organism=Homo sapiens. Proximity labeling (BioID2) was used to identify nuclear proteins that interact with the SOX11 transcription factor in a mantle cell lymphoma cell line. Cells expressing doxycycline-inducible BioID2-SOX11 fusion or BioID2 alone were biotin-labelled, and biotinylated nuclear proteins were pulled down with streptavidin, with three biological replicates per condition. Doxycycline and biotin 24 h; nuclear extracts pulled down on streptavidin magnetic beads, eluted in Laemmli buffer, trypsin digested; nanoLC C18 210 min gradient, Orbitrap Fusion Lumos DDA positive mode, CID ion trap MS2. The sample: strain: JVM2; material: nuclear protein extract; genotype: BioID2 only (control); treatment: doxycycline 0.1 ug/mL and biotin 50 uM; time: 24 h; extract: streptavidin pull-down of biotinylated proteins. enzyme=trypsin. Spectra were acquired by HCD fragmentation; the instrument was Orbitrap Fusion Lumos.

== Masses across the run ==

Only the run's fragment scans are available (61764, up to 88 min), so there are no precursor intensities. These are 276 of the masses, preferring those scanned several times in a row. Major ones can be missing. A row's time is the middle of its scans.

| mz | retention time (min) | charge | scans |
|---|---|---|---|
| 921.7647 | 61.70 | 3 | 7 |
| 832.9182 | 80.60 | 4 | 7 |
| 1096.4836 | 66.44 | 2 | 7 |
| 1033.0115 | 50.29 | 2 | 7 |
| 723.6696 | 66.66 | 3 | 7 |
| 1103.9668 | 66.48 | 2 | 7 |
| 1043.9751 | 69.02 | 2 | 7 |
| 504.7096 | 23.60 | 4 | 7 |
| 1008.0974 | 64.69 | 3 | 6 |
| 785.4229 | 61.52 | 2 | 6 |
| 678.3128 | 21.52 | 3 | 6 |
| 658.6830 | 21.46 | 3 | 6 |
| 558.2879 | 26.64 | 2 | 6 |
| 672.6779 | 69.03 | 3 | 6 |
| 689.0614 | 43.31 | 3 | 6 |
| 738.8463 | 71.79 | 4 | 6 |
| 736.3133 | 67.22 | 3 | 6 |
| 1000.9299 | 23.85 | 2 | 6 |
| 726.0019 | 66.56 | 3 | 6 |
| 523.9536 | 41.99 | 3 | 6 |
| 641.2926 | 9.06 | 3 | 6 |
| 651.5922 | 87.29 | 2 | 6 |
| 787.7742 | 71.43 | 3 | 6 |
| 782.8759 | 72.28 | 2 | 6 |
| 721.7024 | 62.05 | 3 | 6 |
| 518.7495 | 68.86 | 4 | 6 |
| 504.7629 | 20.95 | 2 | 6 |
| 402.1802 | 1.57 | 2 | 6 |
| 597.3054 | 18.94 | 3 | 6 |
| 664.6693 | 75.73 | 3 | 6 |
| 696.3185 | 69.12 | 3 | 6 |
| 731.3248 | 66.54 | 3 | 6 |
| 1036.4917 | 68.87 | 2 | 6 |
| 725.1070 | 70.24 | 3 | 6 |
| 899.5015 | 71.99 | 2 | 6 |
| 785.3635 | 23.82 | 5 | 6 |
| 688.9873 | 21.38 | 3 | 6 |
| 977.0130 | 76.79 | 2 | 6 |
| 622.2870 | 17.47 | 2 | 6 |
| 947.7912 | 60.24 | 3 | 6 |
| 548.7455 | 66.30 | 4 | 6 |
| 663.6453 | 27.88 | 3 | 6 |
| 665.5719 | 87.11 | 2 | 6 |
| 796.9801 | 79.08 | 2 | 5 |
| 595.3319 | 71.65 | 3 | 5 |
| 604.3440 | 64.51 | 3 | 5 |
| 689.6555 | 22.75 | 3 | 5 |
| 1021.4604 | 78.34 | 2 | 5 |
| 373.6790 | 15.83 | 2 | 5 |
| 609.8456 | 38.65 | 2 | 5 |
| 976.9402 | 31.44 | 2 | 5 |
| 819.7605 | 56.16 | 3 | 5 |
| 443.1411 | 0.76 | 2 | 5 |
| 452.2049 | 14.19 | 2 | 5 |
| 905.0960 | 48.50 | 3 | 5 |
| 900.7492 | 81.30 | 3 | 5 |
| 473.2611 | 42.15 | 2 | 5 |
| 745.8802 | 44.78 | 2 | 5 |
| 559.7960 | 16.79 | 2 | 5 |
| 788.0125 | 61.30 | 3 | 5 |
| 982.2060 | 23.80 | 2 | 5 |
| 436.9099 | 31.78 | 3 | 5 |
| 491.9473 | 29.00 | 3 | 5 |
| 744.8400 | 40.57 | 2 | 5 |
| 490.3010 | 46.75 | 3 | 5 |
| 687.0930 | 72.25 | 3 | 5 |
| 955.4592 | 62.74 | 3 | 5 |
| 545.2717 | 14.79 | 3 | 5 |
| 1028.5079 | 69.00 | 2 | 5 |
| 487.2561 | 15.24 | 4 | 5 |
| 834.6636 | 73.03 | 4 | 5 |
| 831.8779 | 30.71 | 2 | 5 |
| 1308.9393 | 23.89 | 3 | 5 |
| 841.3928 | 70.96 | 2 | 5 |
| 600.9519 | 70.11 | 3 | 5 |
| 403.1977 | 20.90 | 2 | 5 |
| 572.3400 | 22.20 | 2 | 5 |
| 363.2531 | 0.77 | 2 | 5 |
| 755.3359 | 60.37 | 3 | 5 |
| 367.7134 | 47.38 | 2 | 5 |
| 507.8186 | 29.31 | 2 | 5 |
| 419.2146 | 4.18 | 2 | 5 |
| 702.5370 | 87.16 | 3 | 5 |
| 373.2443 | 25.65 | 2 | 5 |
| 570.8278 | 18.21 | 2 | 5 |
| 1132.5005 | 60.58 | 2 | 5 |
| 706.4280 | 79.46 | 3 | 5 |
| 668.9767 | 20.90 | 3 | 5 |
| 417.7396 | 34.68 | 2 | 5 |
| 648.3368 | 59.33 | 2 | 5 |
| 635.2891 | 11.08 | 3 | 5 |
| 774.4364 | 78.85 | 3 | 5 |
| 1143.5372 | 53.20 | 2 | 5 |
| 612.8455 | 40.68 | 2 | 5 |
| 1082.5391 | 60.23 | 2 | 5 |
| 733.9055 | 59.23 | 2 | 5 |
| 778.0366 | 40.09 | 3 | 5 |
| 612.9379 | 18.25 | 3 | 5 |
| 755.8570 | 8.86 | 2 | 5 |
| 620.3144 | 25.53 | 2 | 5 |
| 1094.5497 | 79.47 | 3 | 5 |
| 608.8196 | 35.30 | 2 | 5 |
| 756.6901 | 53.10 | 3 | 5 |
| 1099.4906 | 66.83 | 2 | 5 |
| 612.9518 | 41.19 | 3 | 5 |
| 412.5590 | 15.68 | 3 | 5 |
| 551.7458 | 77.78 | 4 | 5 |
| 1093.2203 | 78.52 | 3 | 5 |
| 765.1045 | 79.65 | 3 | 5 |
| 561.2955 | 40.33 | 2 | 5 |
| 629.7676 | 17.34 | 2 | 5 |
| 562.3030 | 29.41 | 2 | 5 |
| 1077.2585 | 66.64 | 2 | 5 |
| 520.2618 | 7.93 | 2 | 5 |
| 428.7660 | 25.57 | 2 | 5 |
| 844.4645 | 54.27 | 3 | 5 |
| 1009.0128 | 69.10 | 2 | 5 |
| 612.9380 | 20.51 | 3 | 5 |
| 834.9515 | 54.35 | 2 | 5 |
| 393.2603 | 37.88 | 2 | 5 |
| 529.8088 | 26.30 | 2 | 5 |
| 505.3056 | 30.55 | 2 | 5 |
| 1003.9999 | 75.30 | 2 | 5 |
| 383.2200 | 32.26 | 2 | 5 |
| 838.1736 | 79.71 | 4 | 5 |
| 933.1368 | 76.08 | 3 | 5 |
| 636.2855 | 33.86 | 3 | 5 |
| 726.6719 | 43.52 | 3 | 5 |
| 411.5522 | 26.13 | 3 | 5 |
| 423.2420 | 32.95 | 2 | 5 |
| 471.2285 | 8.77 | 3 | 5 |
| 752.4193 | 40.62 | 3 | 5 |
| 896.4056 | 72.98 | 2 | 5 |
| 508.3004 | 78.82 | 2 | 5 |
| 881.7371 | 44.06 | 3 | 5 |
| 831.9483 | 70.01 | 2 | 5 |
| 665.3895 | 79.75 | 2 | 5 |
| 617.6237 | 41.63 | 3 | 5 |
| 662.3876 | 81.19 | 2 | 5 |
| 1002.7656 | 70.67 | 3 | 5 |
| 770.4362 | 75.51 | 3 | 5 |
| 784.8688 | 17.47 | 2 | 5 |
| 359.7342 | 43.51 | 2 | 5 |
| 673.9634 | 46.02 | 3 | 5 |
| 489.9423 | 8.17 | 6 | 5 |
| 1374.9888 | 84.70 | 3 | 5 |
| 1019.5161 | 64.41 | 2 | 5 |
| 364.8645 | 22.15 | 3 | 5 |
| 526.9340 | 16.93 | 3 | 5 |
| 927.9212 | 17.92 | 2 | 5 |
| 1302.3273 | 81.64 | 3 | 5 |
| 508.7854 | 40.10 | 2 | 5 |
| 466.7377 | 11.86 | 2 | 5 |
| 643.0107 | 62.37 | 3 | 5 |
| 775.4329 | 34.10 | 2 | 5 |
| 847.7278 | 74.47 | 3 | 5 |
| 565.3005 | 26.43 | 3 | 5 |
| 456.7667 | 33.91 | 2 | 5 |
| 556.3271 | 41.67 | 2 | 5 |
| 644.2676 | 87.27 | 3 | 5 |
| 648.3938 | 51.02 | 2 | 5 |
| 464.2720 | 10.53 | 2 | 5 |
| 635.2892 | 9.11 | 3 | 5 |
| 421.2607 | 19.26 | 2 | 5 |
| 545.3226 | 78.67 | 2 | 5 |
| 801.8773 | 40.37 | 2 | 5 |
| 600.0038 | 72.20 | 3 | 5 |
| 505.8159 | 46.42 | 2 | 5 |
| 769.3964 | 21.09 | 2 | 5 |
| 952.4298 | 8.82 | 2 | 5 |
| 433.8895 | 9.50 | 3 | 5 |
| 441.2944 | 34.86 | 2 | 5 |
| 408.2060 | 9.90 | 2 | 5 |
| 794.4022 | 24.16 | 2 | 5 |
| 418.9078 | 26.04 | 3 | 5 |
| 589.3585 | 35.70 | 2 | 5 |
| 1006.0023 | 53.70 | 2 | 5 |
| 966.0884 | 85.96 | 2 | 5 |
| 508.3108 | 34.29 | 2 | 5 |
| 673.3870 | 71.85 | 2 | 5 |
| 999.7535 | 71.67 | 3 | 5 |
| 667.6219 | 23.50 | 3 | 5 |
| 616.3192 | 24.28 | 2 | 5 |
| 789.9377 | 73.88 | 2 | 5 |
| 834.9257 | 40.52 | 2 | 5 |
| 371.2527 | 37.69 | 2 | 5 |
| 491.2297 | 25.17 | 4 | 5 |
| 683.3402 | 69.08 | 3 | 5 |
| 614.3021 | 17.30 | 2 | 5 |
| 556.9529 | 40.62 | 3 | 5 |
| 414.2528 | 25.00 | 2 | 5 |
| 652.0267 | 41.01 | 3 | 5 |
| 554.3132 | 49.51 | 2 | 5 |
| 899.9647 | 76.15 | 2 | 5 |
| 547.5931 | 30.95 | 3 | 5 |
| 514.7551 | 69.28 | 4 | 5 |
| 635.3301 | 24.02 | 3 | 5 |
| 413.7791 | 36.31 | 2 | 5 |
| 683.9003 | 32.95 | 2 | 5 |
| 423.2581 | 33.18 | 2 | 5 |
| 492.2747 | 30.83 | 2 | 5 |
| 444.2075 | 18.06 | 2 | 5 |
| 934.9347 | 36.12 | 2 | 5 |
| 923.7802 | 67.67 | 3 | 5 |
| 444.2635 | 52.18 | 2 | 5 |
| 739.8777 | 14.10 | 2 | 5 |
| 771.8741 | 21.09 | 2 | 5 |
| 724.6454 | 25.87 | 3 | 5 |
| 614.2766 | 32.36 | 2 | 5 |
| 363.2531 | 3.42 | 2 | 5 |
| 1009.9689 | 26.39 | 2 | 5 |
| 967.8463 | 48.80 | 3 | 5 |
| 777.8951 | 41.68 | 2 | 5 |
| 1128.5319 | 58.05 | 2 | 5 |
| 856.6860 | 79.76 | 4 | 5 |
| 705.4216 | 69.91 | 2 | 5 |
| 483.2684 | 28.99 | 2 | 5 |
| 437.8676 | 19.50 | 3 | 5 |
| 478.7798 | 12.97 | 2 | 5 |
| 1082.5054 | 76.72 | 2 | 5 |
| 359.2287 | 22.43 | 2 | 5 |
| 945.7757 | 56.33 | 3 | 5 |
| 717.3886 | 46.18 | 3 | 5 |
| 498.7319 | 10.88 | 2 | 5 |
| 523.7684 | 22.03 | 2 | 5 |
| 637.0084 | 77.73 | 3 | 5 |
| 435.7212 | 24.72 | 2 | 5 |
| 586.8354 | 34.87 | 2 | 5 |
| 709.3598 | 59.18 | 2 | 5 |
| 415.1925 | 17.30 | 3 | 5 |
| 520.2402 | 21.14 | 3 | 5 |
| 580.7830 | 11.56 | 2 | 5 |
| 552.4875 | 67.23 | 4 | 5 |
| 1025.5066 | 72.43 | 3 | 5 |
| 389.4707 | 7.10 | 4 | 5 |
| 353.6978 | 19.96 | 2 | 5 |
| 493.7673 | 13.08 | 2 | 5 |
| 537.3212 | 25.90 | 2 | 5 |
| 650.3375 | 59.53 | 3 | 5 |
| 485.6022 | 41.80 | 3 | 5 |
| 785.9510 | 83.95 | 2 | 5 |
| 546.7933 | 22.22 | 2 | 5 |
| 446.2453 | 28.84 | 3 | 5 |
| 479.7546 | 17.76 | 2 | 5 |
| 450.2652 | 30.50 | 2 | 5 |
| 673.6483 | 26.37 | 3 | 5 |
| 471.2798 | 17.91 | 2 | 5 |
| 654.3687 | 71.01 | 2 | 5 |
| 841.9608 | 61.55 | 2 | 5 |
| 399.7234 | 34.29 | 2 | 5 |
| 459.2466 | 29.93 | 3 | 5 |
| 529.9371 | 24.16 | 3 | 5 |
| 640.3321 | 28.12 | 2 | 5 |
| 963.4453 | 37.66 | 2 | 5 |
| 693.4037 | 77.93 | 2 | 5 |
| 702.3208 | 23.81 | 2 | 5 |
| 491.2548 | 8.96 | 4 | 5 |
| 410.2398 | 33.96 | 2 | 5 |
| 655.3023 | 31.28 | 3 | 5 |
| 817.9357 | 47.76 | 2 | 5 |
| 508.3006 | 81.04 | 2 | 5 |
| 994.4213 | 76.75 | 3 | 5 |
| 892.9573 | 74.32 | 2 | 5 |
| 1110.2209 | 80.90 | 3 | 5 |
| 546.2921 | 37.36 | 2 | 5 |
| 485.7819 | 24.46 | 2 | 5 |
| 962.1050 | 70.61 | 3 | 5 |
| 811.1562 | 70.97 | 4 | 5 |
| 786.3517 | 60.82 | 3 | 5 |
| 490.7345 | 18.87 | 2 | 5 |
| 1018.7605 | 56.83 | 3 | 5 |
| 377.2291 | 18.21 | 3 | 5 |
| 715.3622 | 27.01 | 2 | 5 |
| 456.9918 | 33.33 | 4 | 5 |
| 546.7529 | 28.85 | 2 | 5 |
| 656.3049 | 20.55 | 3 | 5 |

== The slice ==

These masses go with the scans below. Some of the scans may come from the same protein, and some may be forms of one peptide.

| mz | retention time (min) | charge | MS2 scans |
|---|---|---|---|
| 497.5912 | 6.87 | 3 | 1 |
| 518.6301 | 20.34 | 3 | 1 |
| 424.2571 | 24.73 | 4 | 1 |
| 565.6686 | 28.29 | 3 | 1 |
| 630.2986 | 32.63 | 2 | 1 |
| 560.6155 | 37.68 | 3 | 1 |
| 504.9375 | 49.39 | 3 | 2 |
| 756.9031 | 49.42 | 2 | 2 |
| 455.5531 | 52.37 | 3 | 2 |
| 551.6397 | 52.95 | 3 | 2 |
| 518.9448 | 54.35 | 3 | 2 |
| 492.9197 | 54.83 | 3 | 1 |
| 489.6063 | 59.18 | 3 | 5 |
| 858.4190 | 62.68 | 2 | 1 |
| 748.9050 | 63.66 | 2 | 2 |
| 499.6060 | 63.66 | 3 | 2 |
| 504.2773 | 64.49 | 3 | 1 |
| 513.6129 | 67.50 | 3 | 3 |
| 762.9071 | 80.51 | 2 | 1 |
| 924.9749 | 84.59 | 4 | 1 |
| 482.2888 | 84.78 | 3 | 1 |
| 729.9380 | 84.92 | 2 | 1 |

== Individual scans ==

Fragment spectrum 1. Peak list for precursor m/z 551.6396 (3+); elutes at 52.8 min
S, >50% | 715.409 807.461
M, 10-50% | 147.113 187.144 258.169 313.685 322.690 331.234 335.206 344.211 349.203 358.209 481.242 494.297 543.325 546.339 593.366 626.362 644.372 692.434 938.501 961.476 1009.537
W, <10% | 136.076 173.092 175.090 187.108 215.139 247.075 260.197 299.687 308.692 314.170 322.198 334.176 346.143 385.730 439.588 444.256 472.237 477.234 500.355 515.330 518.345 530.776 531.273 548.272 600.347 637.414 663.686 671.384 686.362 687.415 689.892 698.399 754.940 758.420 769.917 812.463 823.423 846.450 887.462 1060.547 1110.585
Likeliest peptide: RK[+58.0055]TVTAMDVVYALK
How sure: likely
Protein: Histone H4 (H4C1, P62805), if the peptide is right
Peak assignments: imm(Y) = 136.076, y1 = 147.113, int(TA) = 173.092, int(MD) = 247.075, y2 = 260.197, b5-H2O^2 = 313.685, int(DVV) = 314.170, b5^2 = 322.690, y3 = 331.234, int(VYA) = 334.176, int(MDV) = 346.143, b6-H2O^2 = 349.203, b6^2 = 358.209, b3 = 444.256, b8-H2O^2 = 472.237, int(DVVY) = 477.234, b8^2 = 481.242, y4 = 494.297, a4 = 515.330, b9^2 = 530.776, b9^2 iso1 = 531.273, b4 = 543.325, y5 = 593.366, b5-H2O = 626.362, b5 = 644.372, a6 = 687.415, y6 = 692.434, b6 = 715.409, y7 = 807.461, b7 = 846.450, y8 = 938.501, b8 = 961.476, y9 = 1009.537, b9 = 1060.547, y10 = 1110.585

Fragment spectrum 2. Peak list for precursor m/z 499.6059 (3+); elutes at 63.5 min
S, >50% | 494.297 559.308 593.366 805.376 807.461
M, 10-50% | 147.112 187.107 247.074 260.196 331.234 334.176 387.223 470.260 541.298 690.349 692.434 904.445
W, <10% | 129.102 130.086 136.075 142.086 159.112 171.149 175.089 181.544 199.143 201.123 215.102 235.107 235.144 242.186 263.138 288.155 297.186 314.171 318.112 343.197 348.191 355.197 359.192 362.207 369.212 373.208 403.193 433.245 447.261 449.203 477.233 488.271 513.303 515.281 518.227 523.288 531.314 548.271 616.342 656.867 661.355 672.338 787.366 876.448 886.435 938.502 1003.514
Likeliest peptide: K[+58.0055]TVTAMDVVYALK
How sure: likely
Protein: Histone H4 (H4C1, P62805), if the peptide is right
Peak assignments: y1-H2O = 129.102, y1-NH3 = 130.086, imm(Y) = 136.075, y1 = 147.112, a1 = 159.112, int(VV-CO) = 171.149, int(DV-CO) = 187.107, int(VV) = 199.143, int(TV) = 201.123, int(DV) = 215.102, int(YA) = 235.107, int(VY-CO) = 235.144, y2-H2O = 242.186, int(MD) = 247.074, y2 = 260.196, int(VY) = 263.138, b2 = 288.155, y5^2 = 297.186, int(DVV) = 314.171, int(AMD) = 318.112, y3 = 331.234, int(VYA) = 334.176, int(YAL) = 348.191, int(VVY) = 362.207, b3-H2O = 369.212, int(TVTA) = 373.208, b3 = 387.223, b7^2 = 403.193, int(VVYA) = 433.245, int(VYAL) = 447.261, b4-H2O = 470.260, int(DVVY) = 477.233, b4 = 488.271, y4 = 494.297, a5 = 531.314, b5-H2O = 541.298, b5 = 559.308, y5 = 593.366, b6-H2O = 672.338, b6 = 690.349, y6 = 692.434, b7-H2O = 787.366, b7 = 805.376, y7 = 807.461, a8 = 876.448, b8-H2O = 886.435, b8 = 904.445, y8 = 938.502, b9 = 1003.514

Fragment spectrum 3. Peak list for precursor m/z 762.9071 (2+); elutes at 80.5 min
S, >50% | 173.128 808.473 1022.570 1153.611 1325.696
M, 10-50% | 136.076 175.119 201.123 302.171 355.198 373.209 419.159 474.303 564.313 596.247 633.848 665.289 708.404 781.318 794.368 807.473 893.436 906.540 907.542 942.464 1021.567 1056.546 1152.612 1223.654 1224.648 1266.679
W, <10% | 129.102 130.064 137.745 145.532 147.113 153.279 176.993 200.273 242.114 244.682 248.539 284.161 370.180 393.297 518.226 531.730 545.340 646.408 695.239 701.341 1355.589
Likeliest peptide: TVTAMDVVYALK[+58.0055]R
How sure: likely
Protein: Histone H4 (H4C1, P62805), if the peptide is right
Peak assignments: imm(Y) = 136.076, a2 = 173.128, y1 = 175.119, b2 = 201.123, b3-H2O = 284.161, b3 = 302.171, b4-H2O = 355.198, b4 = 373.209, int(TAMD) = 419.159, y3 = 474.303, y4 = 545.340, y5 = 708.404, y6 = 807.473, y7 = 906.540, y7 iso1 = 907.542, y8 = 1021.567, y9 = 1152.612, y10 = 1223.654

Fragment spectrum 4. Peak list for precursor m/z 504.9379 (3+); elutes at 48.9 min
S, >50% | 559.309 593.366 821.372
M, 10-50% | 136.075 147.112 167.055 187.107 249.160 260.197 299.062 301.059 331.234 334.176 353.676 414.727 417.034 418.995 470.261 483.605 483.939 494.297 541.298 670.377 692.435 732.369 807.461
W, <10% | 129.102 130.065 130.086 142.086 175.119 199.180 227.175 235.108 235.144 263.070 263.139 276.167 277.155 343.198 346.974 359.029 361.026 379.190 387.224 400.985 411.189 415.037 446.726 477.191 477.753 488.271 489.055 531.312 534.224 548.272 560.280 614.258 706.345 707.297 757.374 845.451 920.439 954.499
Likeliest peptide: K[+58.0055]TVTAM[+15.9949]DVVYALK
How sure: likely
Protein: Histone H4 (H4C1, P62805), if the peptide is right
Peak assignments: y1-H2O = 129.102, y1-NH3 = 130.086, imm(Y) = 136.075, y1 = 147.112, int(YA) = 235.108, int(VY-CO) = 235.144, y2 = 260.197, int(M[+15.9949]D) = 263.070, int(VY) = 263.139, y3 = 331.234, int(VYA) = 334.176, b6^2 = 353.676, b3 = 387.224, b7^2 = 411.189, b4-H2O = 470.261, y8^2 = 477.753, precursor-CH4SO^3 = 483.605, precursor-CH4SO^3 iso1 = 483.939, b4 = 488.271, y4 = 494.297, a5 = 531.312, b5-H2O = 541.298, b5 = 559.309, y5 = 593.366, y6 = 692.435, b6 = 706.345, b7-CH4SO = 757.374, y7 = 807.461, b7 = 821.372, b8 = 920.439, y8 = 954.499

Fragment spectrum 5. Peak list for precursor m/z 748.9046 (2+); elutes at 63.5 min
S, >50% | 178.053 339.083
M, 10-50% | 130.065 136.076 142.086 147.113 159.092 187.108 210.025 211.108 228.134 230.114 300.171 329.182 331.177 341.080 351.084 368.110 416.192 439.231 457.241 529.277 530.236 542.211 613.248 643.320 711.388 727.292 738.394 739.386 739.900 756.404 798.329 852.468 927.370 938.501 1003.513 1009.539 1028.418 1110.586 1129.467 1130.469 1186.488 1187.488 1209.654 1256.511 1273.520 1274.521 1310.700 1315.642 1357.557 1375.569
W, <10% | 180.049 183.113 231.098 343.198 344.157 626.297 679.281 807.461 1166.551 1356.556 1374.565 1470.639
Likeliest peptide: K[+58.0055]TVTAMDVVYALK
How sure: likely
Protein: Histone H4 (H4C1, P62805), if the peptide is right
Peak assignments: imm(Y) = 136.076, y1 = 147.113, precursor-H2O^2 = 739.900, y7 = 807.461, y8 = 938.501, b9 = 1003.513, y9 = 1009.539, y10 = 1110.586, y11 = 1209.654, y12 = 1310.700

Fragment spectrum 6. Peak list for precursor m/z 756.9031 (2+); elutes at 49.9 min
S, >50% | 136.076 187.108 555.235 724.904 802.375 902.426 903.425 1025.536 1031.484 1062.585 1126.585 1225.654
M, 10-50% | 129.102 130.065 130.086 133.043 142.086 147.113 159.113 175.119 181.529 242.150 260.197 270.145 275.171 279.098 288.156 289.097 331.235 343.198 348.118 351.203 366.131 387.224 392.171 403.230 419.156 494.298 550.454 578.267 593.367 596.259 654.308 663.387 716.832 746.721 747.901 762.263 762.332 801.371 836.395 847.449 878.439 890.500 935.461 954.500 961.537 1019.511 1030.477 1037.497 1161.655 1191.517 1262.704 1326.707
Likeliest peptide: K[+58.0055]TVTAM[+15.9949]DVVYALK
How sure: likely
Protein: Histone H4 (H4C1, P62805), if the peptide is right
Peak assignments: y1-H2O = 129.102, y1-NH3 = 130.086, imm(Y) = 136.076, y1 = 147.113, a1 = 159.113, y2 = 260.197, b2-H2O = 270.145, b2 = 288.156, y3 = 331.235, b3 = 387.224, y4 = 494.298, y5 = 593.367, precursor-CH4SO^2 = 724.904, precursor-H2O^2 = 747.901, y8-CH4SO = 890.500, b8-H2O = 902.426, y8 = 954.500, y9-CH4SO = 961.537, b9 = 1019.511, y9 = 1025.536, y10-CH4SO = 1062.585, y10 = 1126.585, y11-CH4SO = 1161.655, y11 = 1225.654, y12-CH4SO = 1262.704, y12 = 1326.707

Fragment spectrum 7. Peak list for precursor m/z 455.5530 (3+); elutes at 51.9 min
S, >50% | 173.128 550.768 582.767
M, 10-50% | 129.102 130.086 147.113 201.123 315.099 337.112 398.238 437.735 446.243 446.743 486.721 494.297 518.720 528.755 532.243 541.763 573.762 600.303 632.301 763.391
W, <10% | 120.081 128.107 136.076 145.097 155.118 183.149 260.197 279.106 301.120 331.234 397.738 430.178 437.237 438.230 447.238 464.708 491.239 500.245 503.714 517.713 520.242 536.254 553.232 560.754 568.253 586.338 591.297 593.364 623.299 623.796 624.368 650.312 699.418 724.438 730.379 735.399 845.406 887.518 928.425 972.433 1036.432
Likeliest peptide: TVTAM[+15.9949]DVVYALK plus a calcium ion in place of two protons (+37.947 Da), site not determined
How sure: probable
Protein: Histone H4 (H4C1, P62805)
Peak assignments: y1-H2O = 129.102, y1-NH3 = 130.086, imm(Y) = 136.076, y1 = 147.113, a2 = 173.128, b2 = 201.123, y2 = 260.197, y3 = 331.234, y4 = 494.297, y9-CH4SO^2 = 500.245, b5 = 520.242, y9^2 = 532.243, y10-CH4SO^2 = 550.768, y10-H2O^2 = 573.762, y10^2 = 582.767, y5 = 593.364, y11-CH4SO^2 = 600.303, y11-H2O^2 = 623.299, y11-H2O^2 iso1 = 623.796, y11^2 = 632.301, y7 = 845.406

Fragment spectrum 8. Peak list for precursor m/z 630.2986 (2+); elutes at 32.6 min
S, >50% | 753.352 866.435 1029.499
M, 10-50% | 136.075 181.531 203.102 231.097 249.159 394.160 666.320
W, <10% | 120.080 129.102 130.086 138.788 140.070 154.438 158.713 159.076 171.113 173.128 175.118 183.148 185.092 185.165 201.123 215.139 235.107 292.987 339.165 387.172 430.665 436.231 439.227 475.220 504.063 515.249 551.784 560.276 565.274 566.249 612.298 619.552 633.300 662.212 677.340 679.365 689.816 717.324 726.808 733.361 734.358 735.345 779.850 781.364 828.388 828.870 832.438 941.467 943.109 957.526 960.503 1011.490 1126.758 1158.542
Likeliest peptide: TEYISTEFNR
How sure: confident
Protein: RNA polymerase II-associated factor 1 homolog (PAF1, Q8N7H5)
Peak assignments: imm(F) = 120.080, imm(Y) = 136.075, int(IS-CO) = 173.128, y1 = 175.118, int(IS) = 201.123, a2 = 203.102, b2 = 231.097, b3 = 394.160, y3 = 436.231, y8^2 = 515.249, y4 = 565.274, y5 = 666.320, y6-H2O = 735.345, y6 = 753.352, y7 = 866.435, y8-H2O = 1011.490, y8 = 1029.499, y9 = 1158.542

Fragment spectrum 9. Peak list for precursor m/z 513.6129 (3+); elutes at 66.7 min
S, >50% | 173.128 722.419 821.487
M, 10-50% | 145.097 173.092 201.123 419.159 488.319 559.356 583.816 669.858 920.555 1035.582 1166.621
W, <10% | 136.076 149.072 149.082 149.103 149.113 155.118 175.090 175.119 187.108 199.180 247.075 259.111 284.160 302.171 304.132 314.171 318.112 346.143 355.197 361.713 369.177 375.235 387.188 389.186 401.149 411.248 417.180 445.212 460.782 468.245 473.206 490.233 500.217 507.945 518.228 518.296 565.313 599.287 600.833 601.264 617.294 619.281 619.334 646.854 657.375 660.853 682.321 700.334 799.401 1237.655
Against scan 7, the neutral mass is about 174.18 Da heavier. The peaks in common include that scan's b2. Shifted by that mass, divided by the ion's charge: scan 7's y9^2 to 619.334 (y10^2 here), y10^2 to 669.858 (y11^2 here).
Likeliest peptide: TVTAMDVVYALK[+72.0211]R
How sure: possible
Protein: Histone H4 (H4C1, P62805), if the peptide is right
Peak assignments: imm(Y) = 136.076, int(TA-CO) = 145.097, int(TA) = 173.092, a2 = 173.128, y1 = 175.119, b2 = 201.123, int(MD) = 247.075, b3-H2O = 284.160, b3 = 302.171, int(TAM) = 304.132, int(DVV) = 314.171, int(AMD) = 318.112, int(MDV) = 346.143, b4-H2O = 355.197, y5^2 = 361.713, y2 = 375.235, y6^2 = 411.248, int(AMDV) = 417.180, int(TAMD) = 419.159, int(MDVV) = 445.212, y7^2 = 460.782, y3 = 488.319, y8^2 = 518.296, y4 = 559.356, y9^2 = 583.816, b6-H2O = 601.264, b6 = 619.281, y10^2 = 619.334, y11-H2O^2 = 660.853, y11^2 = 669.858, b7-H2O = 700.334, y5 = 722.419, b8-H2O = 799.401, y6 = 821.487, y7 = 920.555, y8 = 1035.582, y9 = 1166.621, y10 = 1237.655

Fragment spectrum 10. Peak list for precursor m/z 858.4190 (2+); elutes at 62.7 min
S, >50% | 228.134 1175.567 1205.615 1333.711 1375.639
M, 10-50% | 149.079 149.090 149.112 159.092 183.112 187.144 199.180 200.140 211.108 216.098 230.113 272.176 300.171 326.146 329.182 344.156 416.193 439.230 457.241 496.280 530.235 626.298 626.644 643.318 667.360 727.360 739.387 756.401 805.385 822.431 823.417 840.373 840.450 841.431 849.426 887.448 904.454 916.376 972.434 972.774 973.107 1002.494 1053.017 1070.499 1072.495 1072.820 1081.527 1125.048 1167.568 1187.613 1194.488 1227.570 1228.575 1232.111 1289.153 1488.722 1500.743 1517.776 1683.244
Likeliest peptide: QVIFSAEQ[+0.9840]TYELMR
How sure: unlikely
Protein: Nuclear pore complex protein Nup85 (NUP85, Q9BW27), if the peptide is right
Peak assignments: a2 = 200.140, b2-NH3 = 211.108, b2 = 228.134, precursor-H2O^2 = 849.426, b8 = 904.454, y8 = 1070.499, y10 = 1228.575, y11 = 1375.639, y12 = 1488.722

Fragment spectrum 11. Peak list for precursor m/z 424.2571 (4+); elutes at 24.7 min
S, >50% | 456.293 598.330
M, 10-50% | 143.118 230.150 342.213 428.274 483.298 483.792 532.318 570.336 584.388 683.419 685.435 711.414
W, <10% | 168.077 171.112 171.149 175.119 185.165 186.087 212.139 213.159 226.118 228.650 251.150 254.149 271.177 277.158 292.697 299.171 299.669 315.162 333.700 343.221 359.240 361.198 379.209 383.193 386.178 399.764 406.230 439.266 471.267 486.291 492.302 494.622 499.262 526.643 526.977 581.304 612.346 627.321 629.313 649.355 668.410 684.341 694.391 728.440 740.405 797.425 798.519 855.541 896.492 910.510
Likeliest peptide: VLRDNIQGITKPAIR
How sure: confident
Protein: Histone H4 (H4C1, P62805)
Peak assignments: int(GI-CO) = 143.118, int(GI) = 171.112, y1 = 175.119, a2 = 185.165, int(QG) = 186.087, int(TK-H2O) = 212.139, b2 = 213.159, y4^2 = 228.650, int(TK) = 230.150, y2-NH3 = 271.177, y5^2 = 292.697, int(IQG) = 299.171, b5^2 = 299.669, y3-NH3 = 342.213, y6^2 = 343.221, y3 = 359.240, int(RDN) = 386.178, y7^2 = 399.764, y8^2 = 428.274, y4-NH3 = 439.266, y4 = 456.293, y9-H2O^2 = 483.298, y9-NH3^2 = 483.792, y9^2 = 492.302, y13^3 = 494.622, int(LRDN) = 499.262, y14^3 = 532.318, a5 = 570.336, b5-NH3 = 581.304, y5 = 584.388, b5 = 598.330, y6-NH3 = 668.410, a6 = 683.419, y6 = 685.435, b6-NH3 = 694.391, b6 = 711.414, y7 = 798.519, y8 = 855.541, b8 = 896.492

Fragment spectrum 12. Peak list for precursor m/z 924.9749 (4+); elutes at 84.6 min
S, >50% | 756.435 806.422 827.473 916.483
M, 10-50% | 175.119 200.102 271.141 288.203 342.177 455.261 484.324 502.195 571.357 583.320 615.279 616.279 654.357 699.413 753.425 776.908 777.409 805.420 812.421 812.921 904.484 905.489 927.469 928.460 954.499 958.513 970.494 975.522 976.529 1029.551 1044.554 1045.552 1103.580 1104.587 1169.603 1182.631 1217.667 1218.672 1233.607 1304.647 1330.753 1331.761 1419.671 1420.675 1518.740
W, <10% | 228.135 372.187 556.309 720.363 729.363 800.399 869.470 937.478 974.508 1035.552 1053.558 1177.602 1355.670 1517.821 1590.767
Likeliest peptide: AQAALQAVNSVQSGNLALAASAAAVDAGM[+15.9949]AMAGQSPVLR
How sure: likely
Next best: AQAALQAVNSVQSGNLALAASAAAVDAGMAM[+15.9949]AGQSPVLR [unlikely]
Protein: Polypyrimidine tract-binding protein 1 (PTBP1, P26599)
Peak assignments for the first candidate: y1 = 175.119, b2 = 200.102, int(VQ) = 228.135, b3 = 271.141, y2 = 288.203, b4 = 342.177, int(AVNS) = 372.187, b5 = 455.261, y4 = 484.324, y5 = 571.357, b6 = 583.320, b7 = 654.357, y6 = 699.413, b8 = 753.425, y7 = 756.435, y8 = 827.473, b10-NH3 = 937.478, b10 = 954.499, y9 = 958.513, y10 = 1029.551, b11-H2O = 1035.552, y12-CH4SO = 1169.603, y25-H2O^2 = 1177.602, y12 = 1233.607, y13 = 1304.647, y14-CH4SO = 1355.670, y14 = 1419.671, y14 iso1 = 1420.675, y15 = 1518.740

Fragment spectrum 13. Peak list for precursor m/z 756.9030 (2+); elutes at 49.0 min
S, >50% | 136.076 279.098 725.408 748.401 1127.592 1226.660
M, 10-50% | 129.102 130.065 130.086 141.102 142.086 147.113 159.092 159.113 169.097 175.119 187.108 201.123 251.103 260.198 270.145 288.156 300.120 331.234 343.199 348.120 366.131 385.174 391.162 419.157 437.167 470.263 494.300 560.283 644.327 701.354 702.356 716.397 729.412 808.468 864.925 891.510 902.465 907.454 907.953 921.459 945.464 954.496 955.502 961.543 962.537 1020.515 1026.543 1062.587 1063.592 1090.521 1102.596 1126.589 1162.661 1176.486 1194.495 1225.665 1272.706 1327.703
Against scan 7, the neutral mass is about 148.15 Da heavier. The peaks in common include that scan's y1, y2, y3 and y4.
Likeliest peptide: K[+58.0055]TVTAM[+15.9949]DVVYALK
How sure: likely
Protein: Histone H4 (H4C1, P62805), if the peptide is right
Peak assignments: y1-H2O = 129.102, y1-NH3 = 130.086, imm(Y) = 136.076, y1 = 147.113, a1 = 159.113, y2 = 260.198, b2-H2O = 270.145, b2 = 288.156, y3 = 331.234, b4-H2O = 470.263, y4 = 494.300, precursor-NH3^2 = 748.401, y8 = 954.496, y8 iso1 = 955.502, y9-CH4SO = 961.543, y10-CH4SO = 1062.587, y10 = 1126.589, y11 = 1225.665

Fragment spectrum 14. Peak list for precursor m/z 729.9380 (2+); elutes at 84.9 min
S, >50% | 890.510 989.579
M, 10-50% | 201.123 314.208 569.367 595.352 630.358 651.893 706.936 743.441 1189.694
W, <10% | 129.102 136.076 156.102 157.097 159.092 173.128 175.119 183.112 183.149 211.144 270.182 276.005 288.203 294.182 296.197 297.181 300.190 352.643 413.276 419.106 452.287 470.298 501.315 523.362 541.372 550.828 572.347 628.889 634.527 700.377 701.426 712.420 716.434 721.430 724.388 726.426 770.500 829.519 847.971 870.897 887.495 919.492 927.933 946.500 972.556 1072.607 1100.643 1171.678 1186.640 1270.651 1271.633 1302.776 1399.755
Likeliest peptide: GVLK[+72.0211]VFLENVIR
How sure: likely
Protein: Histone H4 (H4C1, P62805), if the peptide is right
Peak assignments: a2 = 129.102, b2 = 157.097, y1 = 175.119, b3 = 270.182, y2 = 288.203, int(K[+72.0211]V) = 300.190, int(LK[+72.0211]) = 314.208, int(VLK[+72.0211]) = 413.276, b4-H2O = 452.287, b4 = 470.298, y4 = 501.315, a5 = 541.372, b5 = 569.367, y9^2 = 595.352, y5 = 630.358, y10^2 = 651.893, y11^2 = 701.426, b6 = 716.434, precursor-NH3^2 = 721.430, y6 = 743.441, b7 = 829.519, y7 = 890.510, y8-NH3 = 972.556, y8 = 989.579, b9 = 1072.607, b10 = 1171.678, y9 = 1189.694, y10 = 1302.776

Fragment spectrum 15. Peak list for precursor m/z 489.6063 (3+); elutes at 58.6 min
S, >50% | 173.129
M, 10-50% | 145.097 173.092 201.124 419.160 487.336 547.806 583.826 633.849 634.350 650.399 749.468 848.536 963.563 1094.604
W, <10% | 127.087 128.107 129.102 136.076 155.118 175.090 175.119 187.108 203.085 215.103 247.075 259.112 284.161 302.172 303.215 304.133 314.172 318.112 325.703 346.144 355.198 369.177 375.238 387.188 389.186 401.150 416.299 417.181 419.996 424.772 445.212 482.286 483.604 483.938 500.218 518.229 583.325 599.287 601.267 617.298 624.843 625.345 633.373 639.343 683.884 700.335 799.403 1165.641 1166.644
Against scan 7, this peptide measures about 102.16 Da heavier. The peaks in common include that scan's b2. Shifted by that mass, divided by the ion's charge: scan 7's y9^2 to 583.325 (y10^2 here), y10^2 to 633.849 (y11^2 here).
Likeliest peptide: TVTAMDVVYALKR
How sure: confident
Protein: Histone H4 (H4C1, P62805)
Peak assignments: imm(Y) = 136.076, int(TA-CO) = 145.097, int(TA) = 173.092, a2 = 173.129, int(AM-CO) = 175.090, y1 = 175.119, int(DV-CO) = 187.108, b2 = 201.124, int(AM) = 203.085, int(DV) = 215.103, int(MD) = 247.075, b3-H2O = 284.161, b3 = 302.172, y2 = 303.215, int(TAM) = 304.133, int(DVV) = 314.172, int(AMD) = 318.112, y5^2 = 325.703, int(MDV) = 346.144, b4-H2O = 355.198, y6^2 = 375.238, y3 = 416.299, int(AMDV) = 417.181, int(TAMD) = 419.160, y7^2 = 424.772, int(MDVV) = 445.212, y8^2 = 482.286, precursor-H2O^3 = 483.604, precursor-H2O^3 iso1 = 483.938, y4 = 487.336, y9^2 = 547.806, y10^2 = 583.325, y10^2 iso1 = 583.826, b6-H2O = 601.267, y11-H2O^2 = 624.843, y11-H2O^2 iso1 = 625.345, y5-NH3 = 633.373, y11^2 = 633.849, y11^2 iso1 = 634.350, y5 = 650.399, b7-H2O = 700.335, y6 = 749.468, b8-H2O = 799.403, y7 = 848.536, y8 = 963.563, y9 = 1094.604, y10 = 1165.641, y10 iso1 = 1166.644

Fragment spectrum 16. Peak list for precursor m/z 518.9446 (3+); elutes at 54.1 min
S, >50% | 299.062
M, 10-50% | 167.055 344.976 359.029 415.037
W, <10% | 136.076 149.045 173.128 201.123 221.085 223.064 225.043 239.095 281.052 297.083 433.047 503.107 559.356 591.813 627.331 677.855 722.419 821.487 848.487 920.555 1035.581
Likeliest peptide: no peptide assigned

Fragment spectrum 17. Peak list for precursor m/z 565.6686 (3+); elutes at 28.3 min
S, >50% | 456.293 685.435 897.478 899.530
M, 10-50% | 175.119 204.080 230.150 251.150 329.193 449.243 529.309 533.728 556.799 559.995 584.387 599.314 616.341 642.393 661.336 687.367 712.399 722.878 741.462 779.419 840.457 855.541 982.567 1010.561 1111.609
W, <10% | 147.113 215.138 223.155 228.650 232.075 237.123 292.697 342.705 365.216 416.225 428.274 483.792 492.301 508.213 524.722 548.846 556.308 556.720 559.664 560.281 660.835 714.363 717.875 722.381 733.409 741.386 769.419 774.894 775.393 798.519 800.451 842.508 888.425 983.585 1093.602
Relative to scan 11, the neutral mass is about 0.98 Da heavier. The peaks in common include that scan's y4^2, y5, y5^2, y6, y7, y8, y8^2 and y9^2. Shifted by that mass: that scan's b5 to 599.314, b6 to 712.399, b8 to 897.478.
Likeliest peptide: VLRDN[+0.9840]IQGITKPAIR
How sure: probable
Protein: Histone H4 (H4C1, P62805)
Peak assignments: y1 = 175.119, int(IT) = 215.138, y4^2 = 228.650, int(TK) = 230.150, y5^2 = 292.697, y8^2 = 428.274, b8^2 = 449.243, y4 = 456.293, y9-NH3^2 = 483.792, y9^2 = 492.301, y10^2 = 548.846, b10^2 = 556.308, precursor-H2O^3 = 559.664, precursor-NH3^3 = 559.995, y5 = 584.387, b5 = 599.314, y6 = 685.435, b6 = 712.399, y13-NH3^2 = 733.409, y7 = 798.519, b7 = 840.457, y8 = 855.541, b8 = 897.478, a9 = 982.567, b9 = 1010.561, b10-H2O = 1093.602, b10 = 1111.609

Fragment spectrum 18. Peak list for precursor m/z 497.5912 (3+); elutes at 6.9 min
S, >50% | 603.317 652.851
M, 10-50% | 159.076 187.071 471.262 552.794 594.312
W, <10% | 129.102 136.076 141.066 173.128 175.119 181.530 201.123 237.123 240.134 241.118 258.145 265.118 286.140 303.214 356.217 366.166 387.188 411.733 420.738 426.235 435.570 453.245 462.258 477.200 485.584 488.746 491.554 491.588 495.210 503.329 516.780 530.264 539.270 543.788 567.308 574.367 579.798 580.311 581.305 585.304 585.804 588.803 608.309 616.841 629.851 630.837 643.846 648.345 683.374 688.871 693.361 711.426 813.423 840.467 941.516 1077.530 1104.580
Likeliest peptide: DAVTYTEHAK[+72.0211]RK
How sure: likely
Protein: Histone H4 (H4C1, P62805), if the peptide is right
Peak assignments: y1-H2O = 129.102, imm(Y) = 136.076, a2 = 159.076, int(VT-CO) = 173.128, b2 = 187.071, int(VT) = 201.123, int(TY-CO) = 237.123, a3 = 258.145, int(TY) = 265.118, b3 = 286.140, y2 = 303.214, y5^2 = 356.217, int(TYT) = 366.166, b4 = 387.188, y6-H2O^2 = 411.733, y6^2 = 420.738, y10^3 = 435.570, y7-H2O^2 = 462.258, y7^2 = 471.262, precursor-H2O^3 = 491.588, int(TYTE) = 495.210, y3 = 503.329, y8-H2O^2 = 543.788, y8^2 = 552.794, y4 = 574.367, y9-H2O^2 = 594.312, y9^2 = 603.317, y10-H2O^2 = 643.846, y10^2 = 652.851, y5 = 711.426, y6 = 840.467, y7 = 941.516, y8 = 1104.580

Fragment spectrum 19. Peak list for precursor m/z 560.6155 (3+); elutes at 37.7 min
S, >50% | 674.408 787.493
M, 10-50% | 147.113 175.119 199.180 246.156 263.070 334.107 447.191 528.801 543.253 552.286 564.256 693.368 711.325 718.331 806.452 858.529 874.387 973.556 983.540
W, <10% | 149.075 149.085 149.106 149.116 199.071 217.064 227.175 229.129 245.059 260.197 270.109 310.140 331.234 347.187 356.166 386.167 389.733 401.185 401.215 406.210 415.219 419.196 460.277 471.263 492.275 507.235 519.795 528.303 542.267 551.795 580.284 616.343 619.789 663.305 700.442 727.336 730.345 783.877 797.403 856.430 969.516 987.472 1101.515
Likeliest peptide: LLQSHNLYFGSNMR
How sure: confident
Protein: Nuclear pore complex protein Nup85 (NUP85, Q9BW27)
Peak assignments: y1 = 175.119, a2 = 199.180, b2 = 227.175, b6^2 = 347.187, y6^2 = 356.166, y4 = 507.235, y5 = 564.256, y10^2 = 619.789, y11^2 = 663.305, b6 = 693.368, y6 = 711.325, y12-H2O^2 = 718.331, y12^2 = 727.336, y13^2 = 783.877, b7 = 806.452, y7 = 874.387, b8 = 969.516, y8 = 987.472, y9 = 1101.515
Looks chimeric with: M[+15.9949]DAILTEAIK (2+, m/z 560.80): y1 = 147.113, y2 = 260.197, b2 = 263.070, y3 = 331.234, b3 = 334.107, b4 = 447.191, y4 = 460.277, y6 = 674.408, y7 = 787.493, y8 = 858.529, y9 = 973.556

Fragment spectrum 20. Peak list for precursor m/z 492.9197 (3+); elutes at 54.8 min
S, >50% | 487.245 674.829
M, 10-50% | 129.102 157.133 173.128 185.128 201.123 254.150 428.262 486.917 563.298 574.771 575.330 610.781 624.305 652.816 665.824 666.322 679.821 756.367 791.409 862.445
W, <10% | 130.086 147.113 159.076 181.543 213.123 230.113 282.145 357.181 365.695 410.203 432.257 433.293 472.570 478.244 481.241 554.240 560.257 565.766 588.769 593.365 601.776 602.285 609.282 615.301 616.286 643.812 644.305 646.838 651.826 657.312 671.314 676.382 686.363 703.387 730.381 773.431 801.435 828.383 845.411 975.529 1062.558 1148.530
Likeliest peptide: no reliable match

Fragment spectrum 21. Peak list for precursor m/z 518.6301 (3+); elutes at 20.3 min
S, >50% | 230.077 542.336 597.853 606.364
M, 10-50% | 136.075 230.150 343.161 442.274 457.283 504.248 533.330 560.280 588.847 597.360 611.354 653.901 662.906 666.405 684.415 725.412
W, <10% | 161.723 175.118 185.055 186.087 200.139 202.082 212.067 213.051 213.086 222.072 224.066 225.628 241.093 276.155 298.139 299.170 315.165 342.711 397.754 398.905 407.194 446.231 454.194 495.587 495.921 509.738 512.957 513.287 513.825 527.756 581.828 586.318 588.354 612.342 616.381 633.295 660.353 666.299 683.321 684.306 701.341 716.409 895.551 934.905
Likeliest peptide: none found

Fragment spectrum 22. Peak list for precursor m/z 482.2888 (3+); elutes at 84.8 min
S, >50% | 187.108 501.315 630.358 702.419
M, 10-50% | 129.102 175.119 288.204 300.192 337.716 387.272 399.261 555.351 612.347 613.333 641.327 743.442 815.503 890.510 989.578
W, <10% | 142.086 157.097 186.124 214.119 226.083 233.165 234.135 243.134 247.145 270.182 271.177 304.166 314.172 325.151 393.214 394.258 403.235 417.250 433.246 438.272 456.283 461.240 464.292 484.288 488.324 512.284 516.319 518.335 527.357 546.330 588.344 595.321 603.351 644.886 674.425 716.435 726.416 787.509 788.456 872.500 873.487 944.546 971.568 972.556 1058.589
Likeliest peptide: GVLK[+58.0055]VFLENVIR
How sure: likely
Protein: Histone H4 (H4C1, P62805), if the peptide is right
Peak assignments: a2 = 129.102, b2 = 157.097, y1 = 175.119, int(NV-CO) = 186.124, int(NV) = 214.119, int(LE) = 243.134, int(VF) = 247.145, b3 = 270.182, y2-NH3 = 271.177, y2 = 288.204, int(LK[+58.0055]) = 300.192, y3 = 387.272, int(VLK[+58.0055]) = 399.261, int(K[+58.0055]VF) = 433.246, b4-H2O = 438.272, b4 = 456.283, y4-NH3 = 484.288, y4 = 501.315, a5 = 527.357, int(LK[+58.0055]VF) = 546.330, b5 = 555.351, y9^2 = 588.344, y5-H2O = 612.347, y5-NH3 = 613.333, y5 = 630.358, y10^2 = 644.886, a6 = 674.425, b6 = 702.419, y6-NH3 = 726.416, y6 = 743.442, a7 = 787.509, b7 = 815.503, y7-H2O = 872.500, y7-NH3 = 873.487, y7 = 890.510, b8 = 944.546, y8-H2O = 971.568, y8-NH3 = 972.556, y8 = 989.578, b9 = 1058.589

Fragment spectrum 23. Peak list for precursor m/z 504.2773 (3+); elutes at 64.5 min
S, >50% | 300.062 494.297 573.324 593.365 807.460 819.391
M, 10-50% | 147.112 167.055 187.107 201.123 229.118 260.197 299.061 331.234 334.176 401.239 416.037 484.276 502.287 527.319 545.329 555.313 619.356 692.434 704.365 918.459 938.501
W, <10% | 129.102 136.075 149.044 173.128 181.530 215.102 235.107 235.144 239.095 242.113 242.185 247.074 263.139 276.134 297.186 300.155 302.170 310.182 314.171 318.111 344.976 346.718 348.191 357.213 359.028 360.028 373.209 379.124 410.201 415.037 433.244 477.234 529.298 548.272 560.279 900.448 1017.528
Likeliest peptide: K[+72.0211]TVTAMDVVYALK
How sure: unlikely
Protein: Histone H4 (H4C1, P62805), if the peptide is right
Peak assignments: y1-H2O = 129.102, imm(Y) = 136.075, y1 = 147.112, a1 = 173.128, int(DV-CO) = 187.107, b3^2 = 201.123, int(DV) = 215.102, int(YA) = 235.107, int(VY-CO) = 235.144, y2-H2O = 242.185, int(MD) = 247.074, y2 = 260.197, int(VY) = 263.139, y5^2 = 297.186, b2 = 302.170, int(DVV) = 314.171, int(AMD) = 318.111, y3 = 331.234, int(VYA) = 334.176, y6^2 = 346.718, int(YAL) = 348.191, int(TVTA) = 373.209, b3 = 401.239, b7^2 = 410.201, int(VVYA) = 433.244, int(DVVY) = 477.234, b4-H2O = 484.276, y4 = 494.297, b4 = 502.287, a5 = 545.329, b5-H2O = 555.313, b5 = 573.324, y5 = 593.365, y6 = 692.434, b6 = 704.365, y7 = 807.460, b7 = 819.391, b8-H2O = 900.448, b8 = 918.459, y8 = 938.501, b9 = 1017.528

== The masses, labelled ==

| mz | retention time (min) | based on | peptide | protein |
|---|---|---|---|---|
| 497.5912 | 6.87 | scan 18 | DAVTYTEHAK[+72.0211]RK (uncertain) | H4C1, if the peptide is right |
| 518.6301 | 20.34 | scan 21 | unassigned | - |
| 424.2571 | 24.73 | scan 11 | VLRDNIQGITKPAIR | H4C1 |
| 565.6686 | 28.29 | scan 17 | VLRDN[+0.9840]IQGITKPAIR | H4C1 |
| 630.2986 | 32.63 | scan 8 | TEYISTEFNR | PAF1 |
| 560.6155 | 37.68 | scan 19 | LLQSHNLYFGSNMR | NUP85 |
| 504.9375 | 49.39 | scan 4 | K[+58.0055]TVTAM[+15.9949]DVVYALK (uncertain) | H4C1, if the peptide is right |
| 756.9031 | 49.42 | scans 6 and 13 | K[+58.0055]TVTAM[+15.9949]DVVYALK (uncertain) | H4C1, if the peptide is right |
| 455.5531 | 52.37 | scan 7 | TVTAM[+15.9949]DVVYALK with a calcium ion in place of two protons (+37.947 Da) (unlocalised) | H4C1 |
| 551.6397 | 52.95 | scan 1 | RK[+58.0055]TVTAMDVVYALK (uncertain) | H4C1, if the peptide is right |
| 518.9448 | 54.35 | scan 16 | unassigned | - |
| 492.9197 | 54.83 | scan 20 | unassigned | - |
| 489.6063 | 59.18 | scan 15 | TVTAMDVVYALKR | H4C1 |
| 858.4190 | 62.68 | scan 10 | QVIFSAEQ[+0.9840]TYELMR (only a guess) | NUP85, if the peptide is right |
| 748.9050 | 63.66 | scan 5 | K[+58.0055]TVTAMDVVYALK (uncertain) | H4C1, if the peptide is right |
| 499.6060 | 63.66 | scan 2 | K[+58.0055]TVTAMDVVYALK (uncertain) | H4C1, if the peptide is right |
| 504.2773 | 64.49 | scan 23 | K[+72.0211]TVTAMDVVYALK (only a guess) | H4C1, if the peptide is right |
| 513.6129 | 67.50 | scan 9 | TVTAMDVVYALK[+72.0211]R (uncertain) | H4C1, if the peptide is right |
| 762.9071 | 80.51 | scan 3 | TVTAMDVVYALK[+58.0055]R (uncertain) | H4C1, if the peptide is right |
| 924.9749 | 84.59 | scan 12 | AQAALQAVNSVQSGNLALAASAAAVDAGM[+15.9949]AMAGQSPVLR (site uncertain) | PTBP1 |
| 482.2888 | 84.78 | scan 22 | GVLK[+58.0055]VFLENVIR (uncertain) | H4C1, if the peptide is right |
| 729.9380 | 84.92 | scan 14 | GVLK[+72.0211]VFLENVIR (uncertain) | H4C1, if the peptide is right |

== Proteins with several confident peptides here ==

- Scans 7, 11, 15 and 17: 3 peptides of Histone H4 (H4C1, P62805). These scans cover residues 22-36 and 81-93 of its 103 residues. Scans 1, 2, 3, 4, 5, 6, 9, 13, 14, 18, 22 and 23 may belong here too.